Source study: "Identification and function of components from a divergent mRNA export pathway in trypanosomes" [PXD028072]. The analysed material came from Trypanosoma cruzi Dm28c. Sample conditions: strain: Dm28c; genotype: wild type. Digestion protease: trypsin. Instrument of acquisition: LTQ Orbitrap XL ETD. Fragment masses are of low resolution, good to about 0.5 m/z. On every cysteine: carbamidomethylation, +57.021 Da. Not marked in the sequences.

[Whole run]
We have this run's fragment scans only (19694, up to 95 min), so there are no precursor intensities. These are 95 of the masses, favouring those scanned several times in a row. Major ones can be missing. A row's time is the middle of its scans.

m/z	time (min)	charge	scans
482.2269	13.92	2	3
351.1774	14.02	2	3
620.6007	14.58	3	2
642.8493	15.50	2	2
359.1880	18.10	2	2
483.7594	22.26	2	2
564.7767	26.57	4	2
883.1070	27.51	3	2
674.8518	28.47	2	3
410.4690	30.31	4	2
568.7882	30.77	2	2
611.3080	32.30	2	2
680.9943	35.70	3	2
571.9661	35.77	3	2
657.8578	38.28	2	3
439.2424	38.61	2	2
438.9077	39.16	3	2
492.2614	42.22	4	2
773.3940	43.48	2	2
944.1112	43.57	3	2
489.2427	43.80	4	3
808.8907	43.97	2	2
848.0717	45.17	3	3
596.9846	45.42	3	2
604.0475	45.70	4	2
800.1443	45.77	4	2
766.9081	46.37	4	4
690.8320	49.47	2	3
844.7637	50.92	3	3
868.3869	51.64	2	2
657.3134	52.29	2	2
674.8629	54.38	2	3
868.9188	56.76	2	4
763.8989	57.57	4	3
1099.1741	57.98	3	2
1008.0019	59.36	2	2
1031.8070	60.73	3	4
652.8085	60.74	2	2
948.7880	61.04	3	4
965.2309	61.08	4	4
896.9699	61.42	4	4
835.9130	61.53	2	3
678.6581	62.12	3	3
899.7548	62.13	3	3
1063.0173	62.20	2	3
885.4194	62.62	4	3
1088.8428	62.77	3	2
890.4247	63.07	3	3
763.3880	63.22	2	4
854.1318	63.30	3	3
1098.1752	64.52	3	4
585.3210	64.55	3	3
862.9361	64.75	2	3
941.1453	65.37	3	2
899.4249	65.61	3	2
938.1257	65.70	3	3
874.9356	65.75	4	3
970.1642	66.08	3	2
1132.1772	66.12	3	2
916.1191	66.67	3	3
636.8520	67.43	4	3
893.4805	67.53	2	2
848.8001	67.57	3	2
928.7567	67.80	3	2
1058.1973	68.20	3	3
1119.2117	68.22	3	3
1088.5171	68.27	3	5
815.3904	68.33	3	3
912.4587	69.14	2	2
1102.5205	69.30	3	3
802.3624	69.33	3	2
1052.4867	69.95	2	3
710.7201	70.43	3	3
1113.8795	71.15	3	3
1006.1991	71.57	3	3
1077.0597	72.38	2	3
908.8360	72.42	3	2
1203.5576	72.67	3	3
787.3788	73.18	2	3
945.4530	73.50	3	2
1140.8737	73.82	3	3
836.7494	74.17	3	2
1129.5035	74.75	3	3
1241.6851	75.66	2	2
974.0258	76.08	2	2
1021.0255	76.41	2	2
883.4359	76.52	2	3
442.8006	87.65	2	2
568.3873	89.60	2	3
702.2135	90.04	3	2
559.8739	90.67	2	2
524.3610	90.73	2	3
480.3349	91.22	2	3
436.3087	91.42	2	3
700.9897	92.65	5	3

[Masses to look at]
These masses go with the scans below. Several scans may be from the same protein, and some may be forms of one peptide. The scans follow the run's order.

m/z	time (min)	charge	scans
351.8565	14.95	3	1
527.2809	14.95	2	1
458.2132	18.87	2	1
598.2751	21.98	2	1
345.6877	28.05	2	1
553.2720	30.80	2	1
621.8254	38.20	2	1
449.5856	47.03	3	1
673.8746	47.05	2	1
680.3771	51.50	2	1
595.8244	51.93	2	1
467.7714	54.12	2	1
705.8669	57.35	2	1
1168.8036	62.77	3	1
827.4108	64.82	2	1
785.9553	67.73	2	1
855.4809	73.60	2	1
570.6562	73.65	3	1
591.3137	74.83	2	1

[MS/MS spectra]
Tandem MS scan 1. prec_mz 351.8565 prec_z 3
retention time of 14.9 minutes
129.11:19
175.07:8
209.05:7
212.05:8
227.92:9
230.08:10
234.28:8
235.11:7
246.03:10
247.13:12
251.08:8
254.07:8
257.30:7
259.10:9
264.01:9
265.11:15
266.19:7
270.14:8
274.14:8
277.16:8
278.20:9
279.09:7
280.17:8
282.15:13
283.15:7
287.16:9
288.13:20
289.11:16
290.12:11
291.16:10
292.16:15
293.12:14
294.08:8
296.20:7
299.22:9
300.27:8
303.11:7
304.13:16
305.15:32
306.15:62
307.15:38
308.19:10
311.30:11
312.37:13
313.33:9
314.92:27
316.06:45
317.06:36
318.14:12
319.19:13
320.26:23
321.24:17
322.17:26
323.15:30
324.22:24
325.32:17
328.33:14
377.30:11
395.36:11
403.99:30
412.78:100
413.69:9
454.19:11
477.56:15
Rank 1: TKANGQHAAR
Estimated confidence: 99%
Other contenders: none
Source protein: Putative 40S ribosomal protein S23 (C3747_7g2031c, A0A2V2WM88)
Annotated peaks: 412.78 is y8++ | 320.26 is y6++ | 377.30 is y7++ | 454.19 is y4 | 246.03 is y2 | 230.08 is b2 | 212.05 is b2-H2O | 175.07 is y1

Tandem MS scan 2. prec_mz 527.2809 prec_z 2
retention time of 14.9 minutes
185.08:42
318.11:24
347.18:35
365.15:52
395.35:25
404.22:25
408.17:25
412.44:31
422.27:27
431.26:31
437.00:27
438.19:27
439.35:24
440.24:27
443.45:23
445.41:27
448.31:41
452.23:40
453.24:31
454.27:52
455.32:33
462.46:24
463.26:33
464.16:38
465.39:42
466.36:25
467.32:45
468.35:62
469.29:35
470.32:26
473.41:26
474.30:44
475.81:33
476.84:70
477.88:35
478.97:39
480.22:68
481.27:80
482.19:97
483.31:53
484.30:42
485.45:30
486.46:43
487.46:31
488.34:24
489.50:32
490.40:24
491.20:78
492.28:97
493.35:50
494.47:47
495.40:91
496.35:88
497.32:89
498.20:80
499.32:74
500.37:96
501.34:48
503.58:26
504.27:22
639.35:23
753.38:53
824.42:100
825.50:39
Rank 1: TKANGQHAAR
Estimated confidence: 90%
Other contenders: none
Source protein: Putative 40S ribosomal protein S23 (C3747_7g2031c, A0A2V2WM88)
Annotated peaks: 824.42 is y8 | 476.84 is y9++ | 753.38 is y7 | 454.27 is y4 | 825.50 is y8 iso1 | 440.24 is b9++ | 639.35 is y6

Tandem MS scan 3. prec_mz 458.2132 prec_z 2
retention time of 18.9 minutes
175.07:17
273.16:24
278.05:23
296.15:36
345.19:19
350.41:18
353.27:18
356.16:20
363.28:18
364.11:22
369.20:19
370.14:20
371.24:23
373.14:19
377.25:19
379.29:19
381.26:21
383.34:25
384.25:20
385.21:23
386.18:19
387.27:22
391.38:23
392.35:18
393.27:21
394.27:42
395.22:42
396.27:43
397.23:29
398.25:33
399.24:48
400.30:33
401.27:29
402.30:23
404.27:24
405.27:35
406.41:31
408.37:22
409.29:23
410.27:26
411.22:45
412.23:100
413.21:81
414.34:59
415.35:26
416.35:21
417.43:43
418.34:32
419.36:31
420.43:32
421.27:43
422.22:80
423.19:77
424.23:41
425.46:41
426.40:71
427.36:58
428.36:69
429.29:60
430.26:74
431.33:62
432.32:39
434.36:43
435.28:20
Rank 1: unassigned

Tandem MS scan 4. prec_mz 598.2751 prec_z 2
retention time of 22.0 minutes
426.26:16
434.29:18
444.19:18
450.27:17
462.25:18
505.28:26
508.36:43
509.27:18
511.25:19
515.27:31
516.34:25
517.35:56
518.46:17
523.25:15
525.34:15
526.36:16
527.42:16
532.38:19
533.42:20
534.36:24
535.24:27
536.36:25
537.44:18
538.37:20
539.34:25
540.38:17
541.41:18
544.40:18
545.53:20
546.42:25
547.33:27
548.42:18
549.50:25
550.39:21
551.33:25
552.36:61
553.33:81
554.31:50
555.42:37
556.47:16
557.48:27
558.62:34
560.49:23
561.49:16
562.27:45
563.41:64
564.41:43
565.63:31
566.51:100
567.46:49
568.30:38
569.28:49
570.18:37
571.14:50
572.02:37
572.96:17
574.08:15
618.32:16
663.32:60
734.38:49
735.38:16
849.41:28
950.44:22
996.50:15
Rank 1: SGTTDAASADATK
Estimated confidence: 98%
Other contenders: none
Source protein: Putative mitochondrial RNA binding complex 1 subunit (C4B63_44g193, A0A2V2V3Y7)
Annotated peaks: 663.32 is y7 | 734.38 is y8 | 849.41 is y9 | 505.28 is y5 | 950.44 is y10 | 533.42 is b6 | 462.25 is b5 | 434.29 is y4 | 444.19 is b5-H2O | 735.38 is y8 iso1 | 526.36 is y11++

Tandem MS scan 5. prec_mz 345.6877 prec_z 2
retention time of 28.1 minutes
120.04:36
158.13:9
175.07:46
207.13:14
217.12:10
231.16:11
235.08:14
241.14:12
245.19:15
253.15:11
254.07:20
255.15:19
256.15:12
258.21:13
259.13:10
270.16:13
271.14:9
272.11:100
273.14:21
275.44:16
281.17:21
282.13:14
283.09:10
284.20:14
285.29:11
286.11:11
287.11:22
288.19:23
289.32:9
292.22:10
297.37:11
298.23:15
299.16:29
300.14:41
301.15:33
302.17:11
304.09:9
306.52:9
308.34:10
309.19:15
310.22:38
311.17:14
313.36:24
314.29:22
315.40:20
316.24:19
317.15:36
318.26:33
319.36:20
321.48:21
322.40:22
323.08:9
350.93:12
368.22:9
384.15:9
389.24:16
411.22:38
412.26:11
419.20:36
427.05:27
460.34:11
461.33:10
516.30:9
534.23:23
Rank 1: no peptide assigned

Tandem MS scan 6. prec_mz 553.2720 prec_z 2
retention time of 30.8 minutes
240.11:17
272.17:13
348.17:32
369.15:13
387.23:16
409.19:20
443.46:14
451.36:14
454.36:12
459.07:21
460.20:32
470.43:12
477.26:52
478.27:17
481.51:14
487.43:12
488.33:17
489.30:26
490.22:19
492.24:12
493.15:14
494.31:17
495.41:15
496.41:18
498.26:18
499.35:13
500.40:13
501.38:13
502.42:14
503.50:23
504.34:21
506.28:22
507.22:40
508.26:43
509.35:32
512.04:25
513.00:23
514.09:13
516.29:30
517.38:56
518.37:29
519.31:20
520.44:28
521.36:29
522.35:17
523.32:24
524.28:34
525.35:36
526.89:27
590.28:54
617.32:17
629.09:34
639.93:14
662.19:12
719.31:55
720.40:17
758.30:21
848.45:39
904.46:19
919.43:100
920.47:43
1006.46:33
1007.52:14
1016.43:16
Rank 1: VSAEEIESNK
Estimated confidence: 99%
Other contenders: none
Source protein: Putative co-chaperone GrpE (C3747_41g203, A0A2V2X0W6)
Annotated peaks: 919.43 is y8 | 719.31 is y6 | 590.28 is y5 | 477.26 is y4 | 920.47 is y8 iso1 | 848.45 is y7 | 1006.46 is y9 | 348.17 is y3 | 460.20 is y8++ or y4-NH3 | 516.29 is b5 | 758.30 is b7 | 498.26 is b5-H2O | 240.11 is b3-H2O | 720.40 is y6 iso1 | 478.27 is y4 iso1 | 387.23 is b4 | 1007.52 is y9 iso1 | 369.15 is b4-H2O

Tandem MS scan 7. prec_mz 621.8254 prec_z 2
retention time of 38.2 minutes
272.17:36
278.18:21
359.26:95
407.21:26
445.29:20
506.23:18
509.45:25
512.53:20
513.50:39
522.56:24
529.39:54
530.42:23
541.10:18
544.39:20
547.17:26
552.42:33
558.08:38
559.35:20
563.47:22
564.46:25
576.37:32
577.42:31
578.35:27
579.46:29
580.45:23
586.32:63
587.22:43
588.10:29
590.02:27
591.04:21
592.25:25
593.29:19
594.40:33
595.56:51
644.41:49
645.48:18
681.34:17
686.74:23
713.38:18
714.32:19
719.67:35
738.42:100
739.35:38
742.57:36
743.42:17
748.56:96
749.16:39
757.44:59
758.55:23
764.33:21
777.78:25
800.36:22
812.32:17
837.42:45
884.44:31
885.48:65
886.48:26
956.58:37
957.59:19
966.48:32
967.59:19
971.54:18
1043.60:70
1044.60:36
Rank 1: AQSAQLDGLSPR
Estimated confidence: 99%
Other contenders: none
Source protein: Heat shock protein (TCDM_03754, V5B2T8)
Annotated peaks: 359.26 is y3 | 1043.60 is y10 | 885.48 is y8 | 586.32 is y11++ | 757.44 is y7 | 529.39 is y5 | 644.41 is y6 | 956.58 is y9 | 1044.60 is y10 iso1 | 272.17 is y2 | 884.44 is b9 | 886.48 is y8 iso1 | 522.56 is y10++ | 758.55 is y7 iso1 | 530.42 is y5 iso1 | 714.32 is b7 | 957.59 is y9 iso1 | 645.48 is y6 iso1 | 971.54 is b10

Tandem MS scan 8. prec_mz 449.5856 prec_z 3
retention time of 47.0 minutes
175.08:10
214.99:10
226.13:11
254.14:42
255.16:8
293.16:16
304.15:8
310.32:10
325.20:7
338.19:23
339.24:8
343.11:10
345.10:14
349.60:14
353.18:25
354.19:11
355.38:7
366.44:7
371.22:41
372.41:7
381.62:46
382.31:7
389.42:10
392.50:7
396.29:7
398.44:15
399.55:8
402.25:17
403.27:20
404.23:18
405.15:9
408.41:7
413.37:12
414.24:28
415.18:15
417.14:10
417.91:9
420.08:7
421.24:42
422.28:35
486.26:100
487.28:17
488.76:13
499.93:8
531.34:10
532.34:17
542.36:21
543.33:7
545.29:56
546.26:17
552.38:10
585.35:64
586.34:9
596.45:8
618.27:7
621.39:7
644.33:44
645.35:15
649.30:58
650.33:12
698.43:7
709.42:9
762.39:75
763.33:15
Rank 1: RLDTYLVDPVR
Estimated confidence: 99%
Other contenders: none
Source protein: Putative D-isomer specific 2-hydroxyacid dehydrogenase-protein (C4B63_20g1, A0A2V2VI36)
Annotated peaks: 486.26 is y4 or b4 | 762.39 is b6 | 585.35 is y5 | 649.30 is b5 | 381.62 is b6++ | 371.22 is y3 | 353.18 is y3-H2O | 293.16 is y5++ | 763.33 is b6 iso1 | 488.76 is b8++ | 650.33 is b5 iso1 | 175.08 is y1 | 586.34 is y5 iso1 | 698.43 is y6 | 372.41 is y3 iso1 | 325.20 is b5++

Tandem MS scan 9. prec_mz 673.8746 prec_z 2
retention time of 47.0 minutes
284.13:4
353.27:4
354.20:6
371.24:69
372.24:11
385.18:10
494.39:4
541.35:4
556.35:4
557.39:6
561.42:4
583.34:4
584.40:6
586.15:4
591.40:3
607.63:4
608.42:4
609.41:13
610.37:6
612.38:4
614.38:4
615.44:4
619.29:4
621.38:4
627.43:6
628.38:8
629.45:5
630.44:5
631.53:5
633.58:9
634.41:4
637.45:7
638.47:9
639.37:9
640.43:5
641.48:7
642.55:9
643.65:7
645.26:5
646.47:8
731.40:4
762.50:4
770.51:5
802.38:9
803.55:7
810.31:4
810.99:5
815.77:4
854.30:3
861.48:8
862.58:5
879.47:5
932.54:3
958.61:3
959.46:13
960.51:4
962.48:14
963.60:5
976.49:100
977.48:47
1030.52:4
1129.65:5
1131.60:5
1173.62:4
Rank 1: RLDTYLVDPVR
Estimated confidence: 90%
Other contenders: none
Source protein: Putative D-isomer specific 2-hydroxyacid dehydrogenase-protein (C4B63_20g1, A0A2V2VI36)
Annotated peaks: 976.49 is b8 | 371.24 is y3 | 977.48 is b8 iso1 | 962.48 is y8 | 959.46 is b8-NH3 | 372.24 is y3 iso1 | 385.18 is b3 | 861.48 is y7 or b7 | 354.20 is y3-NH3 | 963.60 is y8 iso1 | 353.27 is y3-H2O | 960.51 is b8-NH3 iso1 | 762.50 is b6 | 1173.62 is y10-NH3 | 621.38 is a5

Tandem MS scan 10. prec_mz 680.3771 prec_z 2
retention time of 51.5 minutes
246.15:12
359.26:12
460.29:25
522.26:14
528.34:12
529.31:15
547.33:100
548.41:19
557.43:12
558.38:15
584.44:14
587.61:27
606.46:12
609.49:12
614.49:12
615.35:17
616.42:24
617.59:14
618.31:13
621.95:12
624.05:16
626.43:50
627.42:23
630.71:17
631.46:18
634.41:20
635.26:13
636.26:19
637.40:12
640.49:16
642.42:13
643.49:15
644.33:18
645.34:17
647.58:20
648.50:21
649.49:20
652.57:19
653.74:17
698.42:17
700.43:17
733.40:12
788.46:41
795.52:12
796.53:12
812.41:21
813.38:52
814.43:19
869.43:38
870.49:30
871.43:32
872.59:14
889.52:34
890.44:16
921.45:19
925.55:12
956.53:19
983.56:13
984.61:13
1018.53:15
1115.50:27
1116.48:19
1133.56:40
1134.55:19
Rank 1: LLDETQISTLAR
Estimated confidence: 99%
Other contenders: none
Source protein: Heat shock protein (TCDM_03754, V5B2T8)
Annotated peaks: 547.33 is y5 | 813.38 is b7 | 788.46 is y7 | 1133.56 is y10 | 889.52 is y8 | 460.29 is y4 | 814.43 is b7 iso1 | 548.41 is y5 iso1 | 1134.55 is y10 iso1 | 700.43 is b6 | 624.05 is y11++ | 890.44 is y8 iso1 | 529.31 is y5-H2O | 1018.53 is y9 | 642.42 is y6-H2O | 983.56 is b9-H2O | 246.15 is y2 | 795.52 is b7-H2O | 359.26 is y3

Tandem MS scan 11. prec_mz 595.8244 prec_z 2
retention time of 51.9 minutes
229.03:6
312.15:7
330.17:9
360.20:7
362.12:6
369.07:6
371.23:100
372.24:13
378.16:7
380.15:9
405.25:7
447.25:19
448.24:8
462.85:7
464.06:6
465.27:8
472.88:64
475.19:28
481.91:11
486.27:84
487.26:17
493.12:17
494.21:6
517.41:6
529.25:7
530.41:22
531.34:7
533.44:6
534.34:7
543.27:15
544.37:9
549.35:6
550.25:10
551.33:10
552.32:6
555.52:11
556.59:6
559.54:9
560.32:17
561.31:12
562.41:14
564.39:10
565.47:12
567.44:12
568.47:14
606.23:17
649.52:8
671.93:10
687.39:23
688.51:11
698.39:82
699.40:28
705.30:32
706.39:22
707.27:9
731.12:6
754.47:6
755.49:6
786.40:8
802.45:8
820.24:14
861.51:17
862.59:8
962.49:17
Compared with scan 9, this peptide measures about 156.10 Da lighter. The peaks in common include that scan's y3 and y8. Shifted by that mass: scan 9's b3 to 229.03 (b2 here), b6 to 606.23 (b5 here), b8 to 820.24 (b7 here).
Rank 1: LDTYLVDPVR
Estimated confidence: 99%
Other contenders: none
Source protein: Putative D-isomer specific 2-hydroxyacid dehydrogenase-protein (C4B63_20g1, A0A2V2VI36)
Annotated peaks: 371.23 is y3 | 486.27 is y4 | 698.39 is y6 | 472.88 is y8-H2O++ | 705.30 is b6 | 475.19 is b4-H2O | 699.40 is y6 iso1 | 687.39 is b6-H2O | 861.51 is y7 | 493.12 is b4 | 606.23 is b5 | 962.49 is y8 | 487.26 is y4 iso1 | 820.24 is b7 | 372.24 is y3 iso1 | 481.91 is y8++ | 688.51 is b6-H2O iso1 | 330.17 is b3 | 862.59 is y7 iso1 | 465.27 is a4 | 802.45 is b7-H2O | 312.15 is b3-H2O | 229.03 is b2 | 494.21 is b4 iso1

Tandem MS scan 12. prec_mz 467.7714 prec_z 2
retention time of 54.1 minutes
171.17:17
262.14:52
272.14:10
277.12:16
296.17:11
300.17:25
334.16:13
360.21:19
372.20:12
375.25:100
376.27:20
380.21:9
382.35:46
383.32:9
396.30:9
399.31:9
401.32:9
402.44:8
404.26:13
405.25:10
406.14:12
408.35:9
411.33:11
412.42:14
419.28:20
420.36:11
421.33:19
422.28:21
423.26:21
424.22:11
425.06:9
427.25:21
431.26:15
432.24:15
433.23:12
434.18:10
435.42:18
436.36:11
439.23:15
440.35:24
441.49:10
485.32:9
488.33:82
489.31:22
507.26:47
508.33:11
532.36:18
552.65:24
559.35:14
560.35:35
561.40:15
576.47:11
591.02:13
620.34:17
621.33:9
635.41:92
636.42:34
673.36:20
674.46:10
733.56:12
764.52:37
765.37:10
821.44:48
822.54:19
Rank 1: LGEFLLSR
Estimated confidence: 99%
Other contenders: none
Source protein: Membrane-bound acid phosphatase 2 (TCDM_07572, V5BIM1)
Annotated peaks: 375.25 is y3 | 635.41 is y5 | 488.33 is y4 | 262.14 is y2 | 821.44 is y7 | 764.52 is y6 | 560.35 is b5 | 636.42 is y5 iso1 | 300.17 is b3 | 489.31 is y4 iso1 | 376.27 is y3 iso1 | 673.36 is b6 | 822.54 is y7 iso1 | 171.17 is b2 | 561.40 is b5 iso1 | 411.33 is y7++ | 765.37 is y6 iso1 | 272.14 is a3 | 674.46 is b6 iso1

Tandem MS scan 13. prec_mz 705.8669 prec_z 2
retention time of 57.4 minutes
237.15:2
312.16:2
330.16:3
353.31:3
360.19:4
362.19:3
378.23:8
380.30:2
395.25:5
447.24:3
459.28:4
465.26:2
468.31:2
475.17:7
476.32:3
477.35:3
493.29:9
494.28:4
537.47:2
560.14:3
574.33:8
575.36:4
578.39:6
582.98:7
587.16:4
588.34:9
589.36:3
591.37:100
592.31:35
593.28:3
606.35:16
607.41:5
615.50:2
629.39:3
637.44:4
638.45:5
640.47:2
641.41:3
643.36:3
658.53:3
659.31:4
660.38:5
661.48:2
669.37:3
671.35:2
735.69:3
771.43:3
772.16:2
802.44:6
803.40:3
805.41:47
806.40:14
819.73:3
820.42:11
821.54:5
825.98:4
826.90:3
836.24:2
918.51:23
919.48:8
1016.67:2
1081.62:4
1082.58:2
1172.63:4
Compared with scan 11, this peptide measures about 220.09 Da heavier. The peaks in common include scan 11's b3, b4, b5 and b7. Moved by the same mass: that scan's y3 to 591.37 (y5 here), y6 to 918.51 (y8 here), y7 to 1081.62 (y9 here).
Rank 1: LDTYLVDPVRGY
Estimated confidence: 99%
Other contenders: none
Source protein: Putative D-isomer specific 2-hydroxyacid dehydrogenase-protein (C4B63_20g1, A0A2V2VI36)
Annotated peaks: 591.37 is y5 | 805.41 is y7 | 592.31 is y5 iso1 | 918.51 is y8 | 606.35 is b5 | 806.40 is y7 iso1 | 820.42 is b7 | 493.29 is b4 | 588.34 is b5-H2O | 574.33 is y5-NH3 | 919.48 is y8 iso1 | 378.23 is y3-NH3 | 475.17 is b4-H2O | 578.39 is a5 | 802.44 is b7-H2O | 821.54 is b7 iso1 | 395.25 is y3 | 607.41 is b5 iso1 | 1081.62 is y9 | 1172.63 is b10 | 494.28 is y4 | 330.16 is b3 | 477.35 is y4-NH3 | 803.40 is b7-H2O iso1 | 1082.58 is y9 iso1 | 465.26 is a4 | 312.16 is b3-H2O | 1016.67 is b9

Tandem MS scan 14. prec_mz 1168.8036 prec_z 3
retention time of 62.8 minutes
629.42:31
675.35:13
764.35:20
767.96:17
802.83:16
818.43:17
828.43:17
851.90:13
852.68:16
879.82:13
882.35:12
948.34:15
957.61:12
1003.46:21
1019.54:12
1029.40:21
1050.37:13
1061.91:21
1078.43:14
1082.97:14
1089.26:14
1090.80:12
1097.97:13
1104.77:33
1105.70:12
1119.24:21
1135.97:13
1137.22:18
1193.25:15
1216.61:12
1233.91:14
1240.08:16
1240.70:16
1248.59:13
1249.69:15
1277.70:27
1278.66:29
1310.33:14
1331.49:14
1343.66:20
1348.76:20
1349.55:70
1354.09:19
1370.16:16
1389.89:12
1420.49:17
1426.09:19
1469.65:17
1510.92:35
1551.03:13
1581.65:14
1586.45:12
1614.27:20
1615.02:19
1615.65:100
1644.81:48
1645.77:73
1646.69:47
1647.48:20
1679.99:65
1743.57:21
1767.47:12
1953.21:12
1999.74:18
Rank 1: unassigned

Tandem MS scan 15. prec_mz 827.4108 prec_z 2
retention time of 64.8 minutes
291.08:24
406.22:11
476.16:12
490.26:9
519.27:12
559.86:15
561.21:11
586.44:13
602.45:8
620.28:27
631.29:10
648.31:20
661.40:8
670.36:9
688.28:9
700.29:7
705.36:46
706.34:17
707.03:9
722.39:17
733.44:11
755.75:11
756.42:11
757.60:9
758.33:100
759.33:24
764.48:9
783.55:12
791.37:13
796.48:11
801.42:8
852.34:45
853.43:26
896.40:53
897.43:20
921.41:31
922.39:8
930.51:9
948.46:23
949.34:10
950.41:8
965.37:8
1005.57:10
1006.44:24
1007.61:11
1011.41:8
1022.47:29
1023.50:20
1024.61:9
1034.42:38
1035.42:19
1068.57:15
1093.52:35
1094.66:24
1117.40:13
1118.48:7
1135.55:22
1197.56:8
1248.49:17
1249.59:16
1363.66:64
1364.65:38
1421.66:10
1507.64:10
Rank 1: AEMDIAGLFGSASEVR at M+1
Estimated confidence: 90%
Other contenders: none
Source protein: Heat shock protein (TCDM_03754, V5B2T8)
Annotated peaks: 705.36 is y7 | 852.34 is y8 | 1093.52 is y11 | 1022.47 is y10 | 853.43 is y8 iso1 | 1094.66 is y11 iso1 | 948.46 is b9 | 1135.55 is a12 | 648.31 is y6 | 1023.50 is y10 iso1 | 706.34 is y7 iso1 | 791.37 is y15++ | 561.21 is y5 | 949.34 is b9 iso1 | 1005.57 is b10 or y10-NH3 | 631.29 is b6 | 490.26 is y4 | 688.28 is b7 | 661.40 is y13++ | 801.42 is b8 | 965.37 is y9

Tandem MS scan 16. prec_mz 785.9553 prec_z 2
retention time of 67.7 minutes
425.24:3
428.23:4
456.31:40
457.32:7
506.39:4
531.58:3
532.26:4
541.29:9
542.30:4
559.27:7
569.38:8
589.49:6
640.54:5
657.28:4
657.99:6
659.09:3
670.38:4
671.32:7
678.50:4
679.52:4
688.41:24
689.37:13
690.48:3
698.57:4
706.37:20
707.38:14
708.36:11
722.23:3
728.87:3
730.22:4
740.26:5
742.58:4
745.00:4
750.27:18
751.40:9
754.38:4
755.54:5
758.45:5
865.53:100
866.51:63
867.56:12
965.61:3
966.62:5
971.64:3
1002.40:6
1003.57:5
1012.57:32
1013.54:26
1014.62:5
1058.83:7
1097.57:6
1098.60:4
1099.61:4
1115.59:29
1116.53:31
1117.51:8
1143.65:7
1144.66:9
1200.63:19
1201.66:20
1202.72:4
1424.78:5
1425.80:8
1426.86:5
Rank 1: GVTLGMFPQALPLVK
Estimated confidence: 99%
Other contenders: none
Source protein: Membrane-bound acid phosphatase 2 (TCDM_07572, V5BIM1)
Annotated peaks: 865.53 is y8 | 866.51 is y8 iso1 | 456.31 is y4 | 1012.57 is y9 | 1115.59 is b11 | 1013.54 is y9 iso1 | 688.41 is b7-H2O | 706.37 is b7 | 1200.63 is y11 | 689.37 is b7-H2O iso1 | 541.29 is b6-H2O | 569.38 is y5 | 457.32 is y4 iso1 | 1143.65 is y10 | 559.27 is b6 | 1097.57 is b11-H2O | 1002.40 is b10 | 1424.78 is b14 | 640.54 is y6 | 428.23 is b5

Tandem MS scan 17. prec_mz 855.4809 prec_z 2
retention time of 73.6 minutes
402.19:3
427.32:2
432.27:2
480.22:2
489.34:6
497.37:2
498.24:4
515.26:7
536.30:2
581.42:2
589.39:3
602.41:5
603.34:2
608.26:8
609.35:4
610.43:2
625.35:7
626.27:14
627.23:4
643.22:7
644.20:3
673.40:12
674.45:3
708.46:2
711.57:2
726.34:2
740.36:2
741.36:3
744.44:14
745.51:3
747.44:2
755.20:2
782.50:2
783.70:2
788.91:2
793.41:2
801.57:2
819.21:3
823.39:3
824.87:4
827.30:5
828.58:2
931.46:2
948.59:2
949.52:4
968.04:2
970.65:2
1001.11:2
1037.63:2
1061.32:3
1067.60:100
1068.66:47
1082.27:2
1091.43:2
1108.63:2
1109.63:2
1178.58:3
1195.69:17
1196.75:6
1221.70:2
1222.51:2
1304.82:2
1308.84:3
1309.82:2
Rank 1: TDANLQPLLAALGAVSR
Estimated confidence: 99%
Other contenders: none
Source protein: Membrane-bound acid phosphatase 2 (TCDM_07572, V5BIM1)
Annotated peaks: 1067.60 is y11 | 1068.66 is y11 iso1 | 1195.69 is y12 | 744.44 is y8 | 626.27 is b6-NH3 | 673.40 is y7 | 643.22 is b6 | 625.35 is b6-H2O | 515.26 is b5 | 489.34 is y5 | 1196.75 is y12 iso1 | 602.41 is y6 | 498.24 is b5-NH3 | 949.52 is b9-NH3 | 627.23 is b6-NH3 iso1 | 745.51 is y8 iso1 | 1308.84 is y13 | 644.20 is b6 iso1 | 674.45 is y7 iso1 | 402.19 is b4 | 970.65 is y10 | 747.44 is y15++ | 1221.70 is b12 | 497.37 is b5-H2O | 726.34 is y8-H2O | 1222.51 is b12 iso1 | 1037.63 is b10 | 432.27 is y4 | 1108.63 is b11 | 603.34 is y6 iso1 | 1309.82 is y13 iso1 | 740.36 is b7

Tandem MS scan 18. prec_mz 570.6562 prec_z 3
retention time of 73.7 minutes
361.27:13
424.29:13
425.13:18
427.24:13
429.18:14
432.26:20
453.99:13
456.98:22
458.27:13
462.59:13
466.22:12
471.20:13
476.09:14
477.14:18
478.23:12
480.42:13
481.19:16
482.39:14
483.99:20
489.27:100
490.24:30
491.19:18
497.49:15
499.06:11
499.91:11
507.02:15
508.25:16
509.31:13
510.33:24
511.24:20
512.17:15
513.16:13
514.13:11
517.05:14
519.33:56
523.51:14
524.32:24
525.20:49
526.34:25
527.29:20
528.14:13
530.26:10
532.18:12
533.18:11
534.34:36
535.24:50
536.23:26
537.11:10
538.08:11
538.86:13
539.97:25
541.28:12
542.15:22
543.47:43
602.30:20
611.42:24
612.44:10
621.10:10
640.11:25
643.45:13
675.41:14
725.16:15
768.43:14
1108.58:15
The same neutral mass as scan 17, at another charge and at about the same time. The peaks in common include scan 17's b11, y4, y5 and y6.
Rank 1: TDANLQPLLAALGAVSR
Estimated confidence: 90%
Other contenders: none
Source protein: Membrane-bound acid phosphatase 2 (TCDM_07572, V5BIM1)
Annotated peaks: 489.27 is y5 | 519.33 is b10++ | 534.34 is y11++ | 490.24 is y5 iso1 | 640.11 is b13++ | 611.42 is b12++ | 602.30 is y6 | 432.26 is y4 | 483.99 is b9++ | 725.16 is b15++ | 1108.58 is b11 | 675.41 is b14++ | 429.18 is y9++ | 768.43 is b16++ | 427.24 is b8++ | 361.27 is y3

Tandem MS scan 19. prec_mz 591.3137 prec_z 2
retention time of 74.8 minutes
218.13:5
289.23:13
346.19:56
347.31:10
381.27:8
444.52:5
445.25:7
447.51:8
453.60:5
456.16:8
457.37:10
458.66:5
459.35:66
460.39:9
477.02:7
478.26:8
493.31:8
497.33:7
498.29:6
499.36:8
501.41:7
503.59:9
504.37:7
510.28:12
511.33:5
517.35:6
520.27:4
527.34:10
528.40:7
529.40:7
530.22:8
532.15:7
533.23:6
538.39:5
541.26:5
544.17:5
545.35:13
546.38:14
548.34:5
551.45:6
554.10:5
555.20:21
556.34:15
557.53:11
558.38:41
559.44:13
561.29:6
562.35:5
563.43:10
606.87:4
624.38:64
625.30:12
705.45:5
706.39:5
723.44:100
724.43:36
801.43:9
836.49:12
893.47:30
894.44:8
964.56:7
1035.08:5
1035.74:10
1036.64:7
Rank 1: [Formyl]-FIGLVNEYAK
Estimated confidence: 90%
Other contenders: none
Source protein: Putative D-isomer specific 2-hydroxyacid dehydrogenase-protein (C4B63_20g1, A0A2V2VI36)
Annotated peaks: 723.44 is y6 | 459.35 is b4 | 624.38 is y5 | 346.19 is b3 | 558.38 is b5 | 724.43 is y6 iso1 | 893.47 is y8 | 289.23 is b2 | 559.44 is b5 iso1 | 625.30 is y5 iso1 | 836.49 is y7 | 510.28 is y4 | 460.39 is b4 iso1 | 801.43 is b7 | 447.51 is y8++ | 381.27 is y3 | 493.31 is y4-NH3 | 894.44 is y8 iso1 | 964.56 is b8 | 706.39 is y6-NH3 | 218.13 is y2 | 705.45 is y6-H2O | 511.33 is y4 iso1

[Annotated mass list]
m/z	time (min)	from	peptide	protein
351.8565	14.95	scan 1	TKANGQHAAR	Putative 40S ribosomal protein S23 (A0A2V2WM88)
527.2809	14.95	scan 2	TKANGQHAAR	Putative 40S ribosomal protein S23 (A0A2V2WM88)
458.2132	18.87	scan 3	unknown	-
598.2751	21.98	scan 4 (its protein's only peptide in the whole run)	SGTTDAASADATK	Putative mitochondrial RNA binding complex 1 subunit (A0A2V2V3Y7) (rests on one peptide)
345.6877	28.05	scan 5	unknown	-
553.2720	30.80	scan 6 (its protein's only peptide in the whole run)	VSAEEIESNK	Putative co-chaperone GrpE (A0A2V2X0W6) (rests on one peptide)
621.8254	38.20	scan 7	AQSAQLDGLSPR	Heat shock protein (V5B2T8)
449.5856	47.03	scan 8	RLDTYLVDPVR	Putative D-isomer specific 2-hydroxyacid dehydrogenase-protein (A0A2V2VI36)
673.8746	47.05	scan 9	RLDTYLVDPVR	Putative D-isomer specific 2-hydroxyacid dehydrogenase-protein (A0A2V2VI36)
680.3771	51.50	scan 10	LLDETQISTLAR	Heat shock protein (V5B2T8)
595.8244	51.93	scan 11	LDTYLVDPVR	Putative D-isomer specific 2-hydroxyacid dehydrogenase-protein (A0A2V2VI36)
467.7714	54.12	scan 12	LGEFLLSR	Membrane-bound acid phosphatase 2 (V5BIM1)
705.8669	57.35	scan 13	LDTYLVDPVRGY	Putative D-isomer specific 2-hydroxyacid dehydrogenase-protein (A0A2V2VI36)
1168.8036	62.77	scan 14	unknown	-
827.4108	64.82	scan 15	AEMDIAGLFGSASEVR at M+1	Heat shock protein (V5B2T8)
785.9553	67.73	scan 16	GVTLGMFPQALPLVK	Membrane-bound acid phosphatase 2 (V5BIM1)
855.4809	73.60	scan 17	TDANLQPLLAALGAVSR	Membrane-bound acid phosphatase 2 (V5BIM1)
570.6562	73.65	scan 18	TDANLQPLLAALGAVSR	Membrane-bound acid phosphatase 2 (V5BIM1)
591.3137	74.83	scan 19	[Formyl]-FIGLVNEYAK	Putative D-isomer specific 2-hydroxyacid dehydrogenase-protein (A0A2V2VI36)

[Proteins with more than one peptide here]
- Scans 7, 10 and 15: 3 peptides of Heat shock protein (TCDM_03754, V5B2T8). These scans cover residues 33-44, 240-255 and 279-290 of its 490 residues.
- Scans 8, 9, 11, 13 and 19: 4 peptides of Putative D-isomer specific 2-hydroxyacid dehydrogenase-protein (C4B63_20g1, A0A2V2VI36). These scans cover residues 316-325 and 328-340 of its 340 residues.
- Scans 12, 16, 17 and 18: 3 peptides of Membrane-bound acid phosphatase 2 (TCDM_07572, V5BIM1). These scans cover residues 72-79, 111-125 and 209-225 of its 486 residues.